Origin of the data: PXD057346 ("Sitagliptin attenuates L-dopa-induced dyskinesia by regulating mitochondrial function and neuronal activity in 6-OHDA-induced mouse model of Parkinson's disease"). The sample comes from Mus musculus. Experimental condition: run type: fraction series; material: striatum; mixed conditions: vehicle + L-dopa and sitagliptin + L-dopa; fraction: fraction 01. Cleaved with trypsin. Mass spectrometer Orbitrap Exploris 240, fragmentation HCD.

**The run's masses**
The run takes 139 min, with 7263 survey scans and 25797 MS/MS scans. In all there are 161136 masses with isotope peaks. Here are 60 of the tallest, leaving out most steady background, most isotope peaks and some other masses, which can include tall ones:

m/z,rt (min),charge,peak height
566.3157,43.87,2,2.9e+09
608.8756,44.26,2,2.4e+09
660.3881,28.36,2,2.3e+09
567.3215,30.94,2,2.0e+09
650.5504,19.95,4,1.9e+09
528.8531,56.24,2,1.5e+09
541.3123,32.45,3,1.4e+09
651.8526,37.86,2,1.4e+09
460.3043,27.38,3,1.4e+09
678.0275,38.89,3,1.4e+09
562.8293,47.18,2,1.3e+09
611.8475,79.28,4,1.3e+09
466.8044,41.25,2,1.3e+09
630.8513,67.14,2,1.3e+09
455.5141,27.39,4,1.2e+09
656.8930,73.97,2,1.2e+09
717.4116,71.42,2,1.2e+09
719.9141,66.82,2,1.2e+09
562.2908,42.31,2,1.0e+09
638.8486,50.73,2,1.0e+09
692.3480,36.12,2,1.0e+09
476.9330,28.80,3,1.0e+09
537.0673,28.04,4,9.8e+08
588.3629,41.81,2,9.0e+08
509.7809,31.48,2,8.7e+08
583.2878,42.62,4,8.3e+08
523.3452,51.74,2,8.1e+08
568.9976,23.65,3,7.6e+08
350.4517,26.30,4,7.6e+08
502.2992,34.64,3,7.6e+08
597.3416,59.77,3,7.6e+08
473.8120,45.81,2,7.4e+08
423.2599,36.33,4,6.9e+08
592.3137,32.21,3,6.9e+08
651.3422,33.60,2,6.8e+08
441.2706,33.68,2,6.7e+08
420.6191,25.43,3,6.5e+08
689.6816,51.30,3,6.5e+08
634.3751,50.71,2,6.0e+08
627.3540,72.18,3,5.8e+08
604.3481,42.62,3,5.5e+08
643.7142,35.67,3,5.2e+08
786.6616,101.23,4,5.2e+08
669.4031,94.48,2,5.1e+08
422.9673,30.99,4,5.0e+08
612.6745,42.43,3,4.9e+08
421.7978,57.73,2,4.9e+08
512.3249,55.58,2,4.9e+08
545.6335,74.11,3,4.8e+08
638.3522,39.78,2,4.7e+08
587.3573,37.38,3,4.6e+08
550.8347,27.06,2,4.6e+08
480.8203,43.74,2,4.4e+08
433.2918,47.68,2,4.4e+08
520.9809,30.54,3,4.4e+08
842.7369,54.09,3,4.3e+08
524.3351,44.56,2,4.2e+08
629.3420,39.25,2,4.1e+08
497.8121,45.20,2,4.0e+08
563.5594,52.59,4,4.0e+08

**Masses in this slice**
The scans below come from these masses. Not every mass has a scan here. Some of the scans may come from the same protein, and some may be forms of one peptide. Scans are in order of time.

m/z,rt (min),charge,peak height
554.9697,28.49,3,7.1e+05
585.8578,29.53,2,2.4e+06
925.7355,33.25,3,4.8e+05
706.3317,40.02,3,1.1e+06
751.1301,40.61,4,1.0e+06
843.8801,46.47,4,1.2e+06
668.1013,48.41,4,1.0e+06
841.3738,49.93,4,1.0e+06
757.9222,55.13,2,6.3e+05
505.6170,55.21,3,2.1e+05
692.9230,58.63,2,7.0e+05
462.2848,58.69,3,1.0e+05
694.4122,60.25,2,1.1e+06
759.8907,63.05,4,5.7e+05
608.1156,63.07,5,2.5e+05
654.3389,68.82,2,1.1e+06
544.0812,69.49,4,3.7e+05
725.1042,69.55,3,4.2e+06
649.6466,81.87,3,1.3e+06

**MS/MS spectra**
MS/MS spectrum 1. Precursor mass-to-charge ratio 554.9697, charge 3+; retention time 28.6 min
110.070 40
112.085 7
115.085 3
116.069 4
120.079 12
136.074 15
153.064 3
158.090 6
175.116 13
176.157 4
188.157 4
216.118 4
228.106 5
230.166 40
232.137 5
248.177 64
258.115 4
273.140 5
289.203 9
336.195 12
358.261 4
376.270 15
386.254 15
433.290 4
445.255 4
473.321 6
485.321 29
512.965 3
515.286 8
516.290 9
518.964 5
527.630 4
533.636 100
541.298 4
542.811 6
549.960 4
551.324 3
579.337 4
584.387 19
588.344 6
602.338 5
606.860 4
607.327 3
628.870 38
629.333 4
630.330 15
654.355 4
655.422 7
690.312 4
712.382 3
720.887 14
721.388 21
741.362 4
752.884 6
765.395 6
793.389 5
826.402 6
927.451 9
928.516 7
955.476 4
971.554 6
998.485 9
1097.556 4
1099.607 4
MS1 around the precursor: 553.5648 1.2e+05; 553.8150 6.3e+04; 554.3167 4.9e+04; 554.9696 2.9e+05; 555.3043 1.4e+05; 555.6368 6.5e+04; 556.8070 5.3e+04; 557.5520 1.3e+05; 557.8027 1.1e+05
Matches: {"(tmt)-GVVVATGDRTVM(ox)GR": "99%"}
Protein: Sodium/potassium-transporting ATPase subunit alpha-3 (Atp1a3, Q6PIC6)
Marked peaks: 175.116: y1 | 232.137: y2 | 386.254: b2 | 485.321: b3 | 584.387: b4 | 655.422: b5 | 928.516: b8 | 542.811: b9++ | 158.090: y1-NH3 | 515.286: y5-CH4SO | 358.261: a2 | 533.636: parent-CH4SO+++ | 112.085: imm. R-NH3 | 230.166: tag ion

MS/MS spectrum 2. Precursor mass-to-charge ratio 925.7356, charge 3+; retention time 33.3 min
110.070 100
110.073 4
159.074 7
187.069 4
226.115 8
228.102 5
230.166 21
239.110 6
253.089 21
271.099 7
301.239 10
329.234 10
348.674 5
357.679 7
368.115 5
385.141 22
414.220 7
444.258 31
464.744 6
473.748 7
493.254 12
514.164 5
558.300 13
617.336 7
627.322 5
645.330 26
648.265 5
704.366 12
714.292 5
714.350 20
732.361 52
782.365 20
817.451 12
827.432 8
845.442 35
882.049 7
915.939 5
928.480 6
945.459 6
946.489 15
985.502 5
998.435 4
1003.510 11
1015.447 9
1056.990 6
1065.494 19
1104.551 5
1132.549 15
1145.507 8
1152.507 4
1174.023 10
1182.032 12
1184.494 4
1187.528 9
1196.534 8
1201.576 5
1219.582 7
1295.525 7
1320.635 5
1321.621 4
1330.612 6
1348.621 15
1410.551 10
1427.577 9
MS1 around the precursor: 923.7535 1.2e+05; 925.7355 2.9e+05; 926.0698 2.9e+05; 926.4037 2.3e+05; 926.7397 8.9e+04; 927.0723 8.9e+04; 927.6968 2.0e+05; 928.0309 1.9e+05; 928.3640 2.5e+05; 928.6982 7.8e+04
Matches: {"(tmt)-VDNSSLTGESEPQTRSPDC(cam)THDN": "99%"}
Protein: Sodium/potassium-transporting ATPase subunit alpha-3 (Atp1a3, Q6PIC6)
Marked peaks: 385.141: y3 | 1427.577: y12 | 714.292: y12++ | 329.234: b1 | 444.258: b2 | 558.300: b3 | 645.330: b4 | 732.361: b5 | 845.442: b6 | 946.489: b7 | 1003.510: b8 | 1132.549: b9 | 1219.582: b10 | 1348.621: b11 | 915.939: b15++ | 1065.494: b18++ | 1145.507: b19++ | 368.115: y3-NH3 | 1410.551: y12-NH3 | 627.322: b4-H2O | 714.350: b5-H2O | 827.432: b6-H2O | 928.480: b7-H2O | 985.502: b8-H2O | 1201.576: b10-H2O | 1330.612: b11-H2O | 1056.990: b18-NH3++ | 1187.528: b20-NH3++ | 301.239: a1 | 617.336: a4 | 704.366: a5 | 817.451: a6 | 1104.551: a9 | 1320.635: a11 | 159.074: int(TG) | 187.069: int(GE) | 226.115: int(PQ) | 239.110: int(TH) | 253.089: int(HD) | 514.164: int(DC(cam)TH) | 110.070: imm. H | 230.166: tag ion

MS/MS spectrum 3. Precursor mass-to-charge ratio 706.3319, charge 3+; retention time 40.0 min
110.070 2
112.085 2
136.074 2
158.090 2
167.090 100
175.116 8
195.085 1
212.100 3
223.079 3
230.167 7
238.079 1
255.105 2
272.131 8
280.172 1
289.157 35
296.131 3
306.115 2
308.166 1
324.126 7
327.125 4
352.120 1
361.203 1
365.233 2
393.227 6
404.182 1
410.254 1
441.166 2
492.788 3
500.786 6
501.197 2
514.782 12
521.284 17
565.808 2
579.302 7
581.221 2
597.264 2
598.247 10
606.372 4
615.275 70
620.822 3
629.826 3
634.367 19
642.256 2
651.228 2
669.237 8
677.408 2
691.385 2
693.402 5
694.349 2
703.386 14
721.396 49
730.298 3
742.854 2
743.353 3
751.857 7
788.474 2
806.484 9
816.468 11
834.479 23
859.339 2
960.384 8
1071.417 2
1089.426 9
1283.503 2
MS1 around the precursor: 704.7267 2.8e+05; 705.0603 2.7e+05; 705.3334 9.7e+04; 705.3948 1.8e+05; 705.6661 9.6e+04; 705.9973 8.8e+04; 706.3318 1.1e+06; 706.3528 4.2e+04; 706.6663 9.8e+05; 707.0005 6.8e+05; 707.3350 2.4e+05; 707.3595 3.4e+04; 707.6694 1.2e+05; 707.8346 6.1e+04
Matches: {"(tmt)-YQLSIH(cam)ETEDPNDNR": "90%"}
Protein: Sodium/potassium-transporting ATPase subunit alpha-3 (Atp1a3, Q6PIC6)
Marked peaks: 175.116: y1 | 289.157: y2 | 404.182: y3 | 615.275: y5 | 730.298: y6 | 859.339: y7 | 960.384: y8 | 1089.426: y9 | 1283.503: y10 | 642.256: y10++ | 393.227: b1 | 521.284: b2 | 634.367: b3 | 721.396: b4 | 834.479: b5 | 514.782: b6++ | 579.302: b7++ | 629.826: b8++ | 694.349: b9++ | 751.857: b10++ | 158.090: y1-NH3 | 272.131: y2-NH3 | 501.197: y4-NH3 | 597.264: y5-H2O | 598.247: y5-NH3 | 1071.417: y9-H2O | 703.386: b4-H2O | 816.468: b5-H2O | 620.822: b8-H2O++ | 742.854: b10-H2O++ | 365.233: a1 | 606.372: a3 | 693.402: a4 | 806.484: a5 | 212.100: int(PN) | 280.172: int(IH(cam)-CO) | 296.131: int(H(cam)E-CO) | 306.115: int(H(cam)E-H2O) | 308.166: int(IH(cam)) | 324.126: int(H(cam)E) | 327.125: int(DPN) | 441.166: int(PNDN) | 110.070: imm. H | 112.085: imm. R-NH3 | 136.074: imm. Y | 230.167: tag ion | 743.353: b10-H2O++ isotope

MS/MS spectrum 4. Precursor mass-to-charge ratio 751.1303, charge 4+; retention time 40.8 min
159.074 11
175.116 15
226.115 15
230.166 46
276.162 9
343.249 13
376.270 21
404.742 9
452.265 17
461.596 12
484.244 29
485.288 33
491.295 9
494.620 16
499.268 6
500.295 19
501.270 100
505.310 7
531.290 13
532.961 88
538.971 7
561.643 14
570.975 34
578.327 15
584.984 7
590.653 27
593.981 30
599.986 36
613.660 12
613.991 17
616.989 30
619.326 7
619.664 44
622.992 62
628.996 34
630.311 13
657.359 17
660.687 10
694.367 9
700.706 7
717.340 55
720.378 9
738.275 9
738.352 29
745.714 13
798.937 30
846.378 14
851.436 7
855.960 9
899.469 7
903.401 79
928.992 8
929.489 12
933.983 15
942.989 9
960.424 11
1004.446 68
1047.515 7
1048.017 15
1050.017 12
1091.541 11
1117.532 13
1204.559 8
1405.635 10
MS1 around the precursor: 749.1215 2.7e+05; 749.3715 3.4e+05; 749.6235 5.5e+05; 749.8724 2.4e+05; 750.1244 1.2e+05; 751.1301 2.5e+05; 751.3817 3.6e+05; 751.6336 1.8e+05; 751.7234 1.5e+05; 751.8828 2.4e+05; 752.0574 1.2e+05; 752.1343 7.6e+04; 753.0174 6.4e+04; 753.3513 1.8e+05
Matches: {"(tmt)-IISAH(cam)GC(cam)K(tmt)VDNSSLTGESEPQTR": "70%"}
Protein: Sodium/potassium-transporting ATPase subunit alpha-3 (Atp1a3, Q6PIC6), if the peptide is right
Marked peaks: 175.116: y1 | 276.162: y2 | 501.270: y4 | 630.311: y5 | 717.340: y6 | 846.378: y7 | 903.401: y8 | 1004.446: y9 | 1117.532: y10 | 1204.559: y11 | 1405.635: y13 | 343.249: b1 | 404.742: b5++ | 461.596: b8+++ | 494.620: b9+++ | 798.937: b10++ | 532.961: b10+++ | 855.960: b11++ | 570.975: b11+++ | 899.469: b12++ | 599.986: b12+++ | 942.989: b13++ | 628.996: b13+++ | 484.244: y4-NH3 | 933.983: b13-H2O++ | 159.074: int(SA) | 226.115: int(PQ) | 230.166: tag ion

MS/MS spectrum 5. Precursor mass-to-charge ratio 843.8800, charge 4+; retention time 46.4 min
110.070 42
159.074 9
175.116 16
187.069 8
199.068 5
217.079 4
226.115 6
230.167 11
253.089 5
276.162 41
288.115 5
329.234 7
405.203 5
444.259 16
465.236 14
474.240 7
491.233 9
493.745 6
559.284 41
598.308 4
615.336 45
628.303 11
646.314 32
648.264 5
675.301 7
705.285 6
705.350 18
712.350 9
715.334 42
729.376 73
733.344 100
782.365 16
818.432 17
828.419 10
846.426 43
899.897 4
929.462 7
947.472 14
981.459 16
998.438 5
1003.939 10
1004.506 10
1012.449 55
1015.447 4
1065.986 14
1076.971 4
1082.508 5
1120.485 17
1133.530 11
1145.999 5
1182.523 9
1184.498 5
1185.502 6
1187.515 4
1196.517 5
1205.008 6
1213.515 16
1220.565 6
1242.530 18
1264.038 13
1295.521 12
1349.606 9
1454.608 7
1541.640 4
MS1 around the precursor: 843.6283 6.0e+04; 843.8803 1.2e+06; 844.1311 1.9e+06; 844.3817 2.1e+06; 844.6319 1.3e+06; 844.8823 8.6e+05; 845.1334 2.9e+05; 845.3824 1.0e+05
Matches: {"(tmt)-VDN(deam)SSLTGESEPQTRSPDC(cam)THDNPLETR": "99%"}
Protein: Sodium/potassium-transporting ATPase subunit alpha-3 (Atp1a3, Q6PIC6)
Marked peaks: 175.116: y1 | 276.162: y2 | 405.203: y3 | 615.336: y5 | 729.376: y6 | 981.459: y8 | 491.233: y8++ | 1082.508: y9 | 1242.530: y10 | 1454.608: y12 | 1541.640: y13 | 899.897: y15++ | 1012.449: y17++ | 675.301: y17+++ | 1076.971: y18++ | 1120.485: y19++ | 1213.515: y21++ | 1264.038: y22++ | 329.234: b1 | 444.259: b2 | 559.284: b3 | 646.314: b4 | 733.344: b5 | 846.426: b6 | 947.472: b7 | 1133.530: b9 | 1220.565: b10 | 1349.606: b11 | 1065.986: b18++ | 1145.999: b19++ | 1196.517: b20++ | 598.308: y5-NH3 | 712.350: y6-NH3 | 1003.939: y17-NH3++ | 1205.008: y21-NH3++ | 628.303: b4-H2O | 715.334: b5-H2O | 828.419: b6-H2O | 929.462: b7-H2O | 1187.515: b20-H2O++ | 705.350: a5 | 818.432: a6 | 159.074: int(TG) | 187.069: int(GE) | 199.068: int(ES-H2O) | 217.079: int(ES) | 226.115: int(PQ) | 253.089: int(HD) | 288.115: int(TGE) | 110.070: imm. H | 230.167: tag ion

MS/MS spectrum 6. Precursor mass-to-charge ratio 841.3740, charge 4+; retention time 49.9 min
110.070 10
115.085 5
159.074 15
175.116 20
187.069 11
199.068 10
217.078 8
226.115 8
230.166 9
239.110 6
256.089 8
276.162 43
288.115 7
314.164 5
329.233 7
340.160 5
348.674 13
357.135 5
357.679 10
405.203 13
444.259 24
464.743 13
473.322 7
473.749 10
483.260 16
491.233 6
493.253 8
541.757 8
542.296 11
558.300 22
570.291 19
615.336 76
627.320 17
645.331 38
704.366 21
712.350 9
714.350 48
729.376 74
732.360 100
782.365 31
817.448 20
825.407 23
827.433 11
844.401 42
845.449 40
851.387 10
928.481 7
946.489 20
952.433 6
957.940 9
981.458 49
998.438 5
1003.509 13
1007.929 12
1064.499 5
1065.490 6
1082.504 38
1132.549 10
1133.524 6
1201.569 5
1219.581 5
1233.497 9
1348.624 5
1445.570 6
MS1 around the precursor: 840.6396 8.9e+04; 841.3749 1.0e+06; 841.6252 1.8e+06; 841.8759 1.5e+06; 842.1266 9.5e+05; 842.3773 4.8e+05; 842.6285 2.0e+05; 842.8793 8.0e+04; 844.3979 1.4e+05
Relative to scan 5, the neutral mass is about 10.02 Da lighter. The peaks in common include that scan's y1, y2, y3, y5, y6, y8, y8++ and y9.
Matches: {"(tmt)-VDNSSLTGESEPQTRSPDC(triox)THDNPLETR": "90%"}
Protein: Sodium/potassium-transporting ATPase subunit alpha-3 (Atp1a3, Q6PIC6)
Marked peaks: 175.116: y1 | 276.162: y2 | 405.203: y3 | 615.336: y5 | 729.376: y6 | 844.401: y7 | 981.458: y8 | 491.233: y8++ | 1082.504: y9 | 541.757: y9++ | 1233.497: y10 | 1445.570: y12 | 1007.929: y17++ | 329.233: b1 | 444.259: b2 | 558.300: b3 | 645.331: b4 | 732.360: b5 | 845.449: b6 | 946.489: b7 | 1003.509: b8 | 1132.549: b9 | 1219.581: b10 | 1348.624: b11 | 1065.490: b18++ | 712.350: y6-NH3 | 1064.499: y9-H2O | 627.320: b4-H2O | 714.350: b5-H2O | 827.433: b6-H2O | 928.481: b7-H2O | 1201.569: b10-H2O | 704.366: a5 | 817.448: a6 | 159.074: int(TG) | 187.069: int(GE) | 199.068: int(ES-H2O) | 217.078: int(ES) | 226.115: int(PQ) | 239.110: int(TH) | 288.115: int(TGE) | 483.260: int(PQTR) | 570.291: int(PQTRS) | 110.070: imm. H | 230.166: tag ion

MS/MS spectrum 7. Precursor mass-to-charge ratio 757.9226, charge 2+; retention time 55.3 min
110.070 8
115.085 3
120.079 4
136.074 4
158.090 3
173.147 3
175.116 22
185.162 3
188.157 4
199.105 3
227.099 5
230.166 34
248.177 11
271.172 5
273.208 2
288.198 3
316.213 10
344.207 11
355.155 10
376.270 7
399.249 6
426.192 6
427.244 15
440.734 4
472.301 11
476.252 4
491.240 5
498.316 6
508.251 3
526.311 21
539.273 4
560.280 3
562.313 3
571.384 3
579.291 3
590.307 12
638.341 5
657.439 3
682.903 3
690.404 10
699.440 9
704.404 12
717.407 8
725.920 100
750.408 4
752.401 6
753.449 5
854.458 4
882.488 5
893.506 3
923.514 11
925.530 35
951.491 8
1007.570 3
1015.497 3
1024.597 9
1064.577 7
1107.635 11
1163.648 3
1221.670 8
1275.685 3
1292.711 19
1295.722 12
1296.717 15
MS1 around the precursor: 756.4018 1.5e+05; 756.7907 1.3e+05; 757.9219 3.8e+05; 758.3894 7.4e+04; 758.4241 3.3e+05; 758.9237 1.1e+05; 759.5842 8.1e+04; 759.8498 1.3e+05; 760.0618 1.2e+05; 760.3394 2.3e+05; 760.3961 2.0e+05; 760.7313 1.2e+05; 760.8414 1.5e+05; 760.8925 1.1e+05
Matches: {"(tmt)-NM(ox)VPQ(deam)QALVIR": "95%"}
Protein: Sodium/potassium-transporting ATPase subunit alpha-3 (Atp1a3, Q6PIC6) (or a close relative)
Marked peaks: 175.116: y1 | 288.198: y2 | 571.384: y5 | 699.440: y6 | 925.530: y8 | 1024.597: y9 | 344.207: b1 | 491.240: b2 | 590.307: b3 | 1015.497: b7 | 158.090: y1-NH3 | 271.172: y2-NH3 | 1007.570: y9-NH3 | 1107.635: y10-CH4SO | 427.244: b2-CH4SO | 526.311: b3-CH4SO | 752.401: b5-CH4SO | 951.491: b7-CH4SO | 1064.577: b8-CH4SO | 1163.648: b9-CH4SO | 316.213: a1 | 562.313: a3 | 725.920: parent-CH4SO++ | 355.155: int(PQ(deam)Q) | 426.192: int(PQ(deam)QA) | 539.273: int(PQ(deam)QAL) | 638.341: int(PQ(deam)QALV) | 230.166: tag ion

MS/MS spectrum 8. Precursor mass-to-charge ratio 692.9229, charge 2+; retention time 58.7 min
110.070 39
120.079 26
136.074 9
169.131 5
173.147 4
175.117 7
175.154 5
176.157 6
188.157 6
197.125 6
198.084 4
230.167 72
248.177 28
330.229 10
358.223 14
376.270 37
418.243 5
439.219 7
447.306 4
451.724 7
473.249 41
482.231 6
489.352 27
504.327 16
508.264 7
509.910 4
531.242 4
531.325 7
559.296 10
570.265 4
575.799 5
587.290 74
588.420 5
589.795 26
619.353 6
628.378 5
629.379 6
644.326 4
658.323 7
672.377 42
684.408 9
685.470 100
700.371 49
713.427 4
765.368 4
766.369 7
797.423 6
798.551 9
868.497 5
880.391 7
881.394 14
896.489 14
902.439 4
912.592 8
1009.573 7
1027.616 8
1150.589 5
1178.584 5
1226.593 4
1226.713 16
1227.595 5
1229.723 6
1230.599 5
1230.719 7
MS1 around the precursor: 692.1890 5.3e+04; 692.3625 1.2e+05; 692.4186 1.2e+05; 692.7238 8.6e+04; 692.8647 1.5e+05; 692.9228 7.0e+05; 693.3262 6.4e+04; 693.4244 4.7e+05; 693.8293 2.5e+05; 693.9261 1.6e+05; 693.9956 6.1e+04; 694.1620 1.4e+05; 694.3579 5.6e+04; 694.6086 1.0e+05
Matches: {"(tmt)-QDNIPVLK(tmt)": "99%"}
Protein: Sodium/potassium-transporting ATPase subunit alpha-3 (Atp1a3, Q6PIC6)
Marked peaks: 376.270: y1 | 489.352: y2 | 588.420: y3 | 685.470: y4 | 798.551: y5 | 912.592: y6 | 1027.616: y7 | 358.223: b1 | 473.249: b2 | 587.290: b3 | 700.371: b4 | 797.423: b5 | 896.489: b6 | 1009.573: b7 | 570.265: b3-NH3 | 330.229: a1 | 559.296: a3 | 672.377: a4 | 868.497: a6 | 684.408: parent-NH3++ | 169.131: int(PV-CO) | 197.125: int(PV) | 230.167: tag ion

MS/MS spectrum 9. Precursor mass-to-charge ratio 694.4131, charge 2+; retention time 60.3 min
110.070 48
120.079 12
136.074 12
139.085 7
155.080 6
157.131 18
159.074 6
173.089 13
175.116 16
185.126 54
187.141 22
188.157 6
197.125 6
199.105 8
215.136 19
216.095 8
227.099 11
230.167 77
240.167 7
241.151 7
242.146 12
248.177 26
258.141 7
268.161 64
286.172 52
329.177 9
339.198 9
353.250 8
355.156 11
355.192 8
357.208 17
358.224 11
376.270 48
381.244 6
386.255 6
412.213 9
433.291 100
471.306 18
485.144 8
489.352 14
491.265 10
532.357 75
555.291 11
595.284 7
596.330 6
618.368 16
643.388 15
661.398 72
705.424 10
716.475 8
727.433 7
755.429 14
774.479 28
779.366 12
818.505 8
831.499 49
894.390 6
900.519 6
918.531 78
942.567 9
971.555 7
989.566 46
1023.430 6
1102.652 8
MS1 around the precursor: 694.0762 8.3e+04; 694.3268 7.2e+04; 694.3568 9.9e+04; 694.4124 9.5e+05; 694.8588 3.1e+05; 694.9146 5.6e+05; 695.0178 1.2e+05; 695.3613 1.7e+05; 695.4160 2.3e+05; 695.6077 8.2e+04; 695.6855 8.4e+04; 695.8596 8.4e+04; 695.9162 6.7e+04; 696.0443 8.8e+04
Matches: {"IATLASGLEVGK(tmt)": "99%"}
Protein: Sodium/potassium-transporting ATPase subunit alpha-3 (Atp1a3, Q6PIC6)
Marked peaks: 376.270: y1 | 433.291: y2 | 532.357: y3 | 661.398: y4 | 774.479: y5 | 831.499: y6 | 918.531: y7 | 989.566: y8 | 1102.652: y9 | 185.126: b2 | 286.172: b3 | 643.388: y4-H2O | 900.519: y7-H2O | 971.555: y8-H2O | 268.161: b3-H2O | 381.244: b4-H2O | 596.330: b7-H2O | 157.131: a2 | 155.080: int(AT-H2O) | 159.074: int(AS) | 173.089: int(AT) | 187.141: int(TL-CO) | 197.125: int(TL-H2O) | 215.136: int(TL) | 216.095: int(ASG) | 258.141: int(SGL) | 329.177: int(LASG) | 357.208: int(ATLA) | 230.167: tag ion

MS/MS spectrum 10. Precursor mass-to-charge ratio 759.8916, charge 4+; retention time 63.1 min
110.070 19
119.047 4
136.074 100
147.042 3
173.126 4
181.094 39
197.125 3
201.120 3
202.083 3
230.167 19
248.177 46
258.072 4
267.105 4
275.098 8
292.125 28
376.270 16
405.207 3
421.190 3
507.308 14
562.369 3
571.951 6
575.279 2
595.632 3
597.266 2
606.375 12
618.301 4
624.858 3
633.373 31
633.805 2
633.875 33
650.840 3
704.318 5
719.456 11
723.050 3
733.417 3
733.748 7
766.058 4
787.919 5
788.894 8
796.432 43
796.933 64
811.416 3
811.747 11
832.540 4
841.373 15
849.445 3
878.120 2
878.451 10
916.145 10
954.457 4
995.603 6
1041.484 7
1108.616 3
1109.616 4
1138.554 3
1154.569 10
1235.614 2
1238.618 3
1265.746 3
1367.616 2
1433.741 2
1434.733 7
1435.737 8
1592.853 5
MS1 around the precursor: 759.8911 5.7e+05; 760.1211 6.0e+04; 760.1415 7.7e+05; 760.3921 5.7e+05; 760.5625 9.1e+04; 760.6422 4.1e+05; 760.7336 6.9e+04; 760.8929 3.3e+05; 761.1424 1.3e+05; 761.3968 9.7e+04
Matches: {"(tmt)-YQLSIHETEDPNDNRYLLVMK(tmt)": "90%"}
Protein: Sodium/potassium-transporting ATPase subunit alpha-3 (Atp1a3, Q6PIC6)
Marked peaks: 376.270: y1 | 507.308: y2 | 606.375: y3 | 719.456: y4 | 832.540: y5 | 995.603: y6 | 1265.746: y8 | 633.373: y8++ | 796.432: y11++ | 624.858: y8-NH3++ | 787.919: y11-NH3++ | 597.266: int(PNDNR) | 110.070: imm. H | 136.074: imm. Y | 230.167: tag ion | 633.875: y8++ isotope | 796.933: y11++ isotope

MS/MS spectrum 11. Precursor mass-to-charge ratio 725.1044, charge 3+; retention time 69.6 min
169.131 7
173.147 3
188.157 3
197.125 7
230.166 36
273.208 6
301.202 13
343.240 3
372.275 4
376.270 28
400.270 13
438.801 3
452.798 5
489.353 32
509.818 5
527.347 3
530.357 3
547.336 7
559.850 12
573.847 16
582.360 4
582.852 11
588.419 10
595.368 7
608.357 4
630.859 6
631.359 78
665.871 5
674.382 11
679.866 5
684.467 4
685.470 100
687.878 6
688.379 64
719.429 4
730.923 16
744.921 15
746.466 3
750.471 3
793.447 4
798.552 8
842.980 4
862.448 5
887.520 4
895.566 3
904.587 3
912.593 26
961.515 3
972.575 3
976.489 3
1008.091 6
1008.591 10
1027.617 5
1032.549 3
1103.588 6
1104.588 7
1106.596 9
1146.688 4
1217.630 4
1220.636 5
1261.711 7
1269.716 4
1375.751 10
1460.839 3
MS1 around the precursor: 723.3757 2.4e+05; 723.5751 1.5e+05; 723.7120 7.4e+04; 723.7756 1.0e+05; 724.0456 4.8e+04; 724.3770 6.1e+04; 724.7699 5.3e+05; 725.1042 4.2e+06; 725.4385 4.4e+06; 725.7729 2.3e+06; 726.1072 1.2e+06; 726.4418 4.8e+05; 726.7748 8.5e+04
Relative to scan 8, the neutral mass is about 788.46 Da heavier. The peaks in common include scan 8's y1, y2, y3, y4, y5, y6 and y7. Moved by the same mass: scan 8's b1 to 1146.688 (b7 here), b2 to 1261.711 (b8 here), b3 to 1375.751 (b9 here).
Matches: {"(tmt)-AVFK(tmt)GGQDNIPVLK(tmt)": "99%"}
Protein: Sodium/potassium-transporting ATPase subunit alpha-3 (Atp1a3, Q6PIC6)
Marked peaks: 376.270: y1 | 489.353: y2 | 588.419: y3 | 685.470: y4 | 343.240: y4++ | 798.552: y5 | 912.593: y6 | 1027.617: y7 | 1269.716: y10 | 887.520: y12++ | 301.202: b1 | 400.270: b2 | 547.336: b3 | 904.587: b4 | 452.798: b4++ | 509.818: b6++ | 1146.688: b7 | 573.847: b7++ | 1261.711: b8 | 631.359: b8++ | 1375.751: b9 | 688.379: b9++ | 744.921: b10++ | 793.447: b11++ | 842.980: b12++ | 895.566: y6-NH3 | 679.866: b9-NH3++ | 273.208: a1 | 372.275: a2 | 719.429: parent-NH3+++ | 169.131: int(PV-CO) | 197.125: int(PV) | 230.166: tag ion

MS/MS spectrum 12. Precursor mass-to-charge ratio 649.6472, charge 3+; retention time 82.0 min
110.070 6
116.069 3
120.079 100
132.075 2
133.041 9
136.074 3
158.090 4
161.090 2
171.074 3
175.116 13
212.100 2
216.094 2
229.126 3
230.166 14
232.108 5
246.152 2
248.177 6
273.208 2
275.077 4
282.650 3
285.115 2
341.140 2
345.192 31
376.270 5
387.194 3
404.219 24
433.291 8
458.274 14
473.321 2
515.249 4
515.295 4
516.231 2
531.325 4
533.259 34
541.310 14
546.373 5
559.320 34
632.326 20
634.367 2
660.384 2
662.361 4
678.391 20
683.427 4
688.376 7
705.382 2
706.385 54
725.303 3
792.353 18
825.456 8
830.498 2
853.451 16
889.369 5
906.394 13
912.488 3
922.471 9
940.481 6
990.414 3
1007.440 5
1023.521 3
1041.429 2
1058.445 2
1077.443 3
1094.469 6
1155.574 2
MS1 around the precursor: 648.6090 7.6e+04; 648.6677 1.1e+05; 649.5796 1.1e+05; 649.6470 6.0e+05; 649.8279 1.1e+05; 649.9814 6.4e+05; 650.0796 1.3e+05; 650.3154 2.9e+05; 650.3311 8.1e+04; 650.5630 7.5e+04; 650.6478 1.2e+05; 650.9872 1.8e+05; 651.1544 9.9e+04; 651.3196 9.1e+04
Matches: {"(tmt)-N(deam)ITFFSTNC(cam)VEGTAR": "99%"}
Protein: Sodium/potassium-transporting ATPase subunit alpha-3 (Atp1a3, Q6PIC6)
Marked peaks: 175.116: y1 | 246.152: y2 | 404.219: y4 | 533.259: y5 | 632.326: y6 | 792.353: y7 | 906.394: y8 | 1007.440: y9 | 1094.469: y10 | 345.192: b1 | 458.274: b2 | 559.320: b3 | 706.385: b4 | 853.451: b5 | 940.481: b6 | 1155.574: b8 | 158.090: y1-NH3 | 229.126: y2-NH3 | 387.194: y4-NH3 | 515.249: y5-H2O | 516.231: y5-NH3 | 889.369: y8-NH3 | 990.414: y9-NH3 | 1077.443: y10-NH3 | 541.310: b3-H2O | 688.376: b4-H2O | 922.471: b6-H2O | 1023.521: b7-H2O | 531.325: a3 | 678.391: a4 | 825.456: a5 | 912.488: a6 | 216.094: int(TN) | 275.077: int(NC(cam)) | 120.079: imm. F | 133.041: imm. C(cam) | 230.166: tag ion

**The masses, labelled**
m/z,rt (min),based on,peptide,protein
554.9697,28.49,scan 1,(tmt)-GVVVATGDRTVM(ox)GR,Atp1a3
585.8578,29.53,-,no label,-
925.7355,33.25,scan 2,(tmt)-VDNSSLTGESEPQTRSPDC(cam)THDN,Atp1a3
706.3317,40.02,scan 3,(tmt)-YQLSIH(cam)ETEDPNDNR,Atp1a3
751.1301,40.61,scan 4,(tmt)-IISAH(cam)GC(cam)K(tmt)VDNSSLTGESEPQTR (uncertain),"Atp1a3, if the peptide is right"
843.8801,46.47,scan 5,(tmt)-VDN(deam)SSLTGESEPQTRSPDC(cam)THDNPLETR,Atp1a3
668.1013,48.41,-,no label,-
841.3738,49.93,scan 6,(tmt)-VDNSSLTGESEPQTRSPDC(triox)THDNPLETR,Atp1a3
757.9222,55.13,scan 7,(tmt)-NM(ox)VPQ(deam)QALVIR,Atp1a3 (or a close relative)
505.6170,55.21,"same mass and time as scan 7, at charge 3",(tmt)-NM(ox)VPQ(deam)QALVIR,Atp1a3 (or a close relative)
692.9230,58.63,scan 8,(tmt)-QDNIPVLK(tmt),Atp1a3
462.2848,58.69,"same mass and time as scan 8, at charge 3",(tmt)-QDNIPVLK(tmt),Atp1a3
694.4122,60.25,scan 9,IATLASGLEVGK(tmt),Atp1a3
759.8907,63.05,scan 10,(tmt)-YQLSIHETEDPNDNRYLLVMK(tmt),Atp1a3
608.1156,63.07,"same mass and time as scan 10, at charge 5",(tmt)-YQLSIHETEDPNDNRYLLVMK(tmt),Atp1a3
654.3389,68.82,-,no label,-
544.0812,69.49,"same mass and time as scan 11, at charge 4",(tmt)-AVFK(tmt)GGQDNIPVLK(tmt),Atp1a3
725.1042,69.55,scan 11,(tmt)-AVFK(tmt)GGQDNIPVLK(tmt),Atp1a3
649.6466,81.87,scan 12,(tmt)-N(deam)ITFFSTNC(cam)VEGTAR,Atp1a3

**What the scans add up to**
- Scans 1, 2, 3, 5, 6, 7, 8, 9, 10, 11 and 12: 10 peptides of Sodium/potassium-transporting ATPase subunit alpha-3 (Atp1a3, Q6PIC6). These scans cover residues 153-163, 203-271, 421-434 and 478-498 of its 1013 residues. 1 of the peptides could also come from a close relative. Scan 4 may belong here too.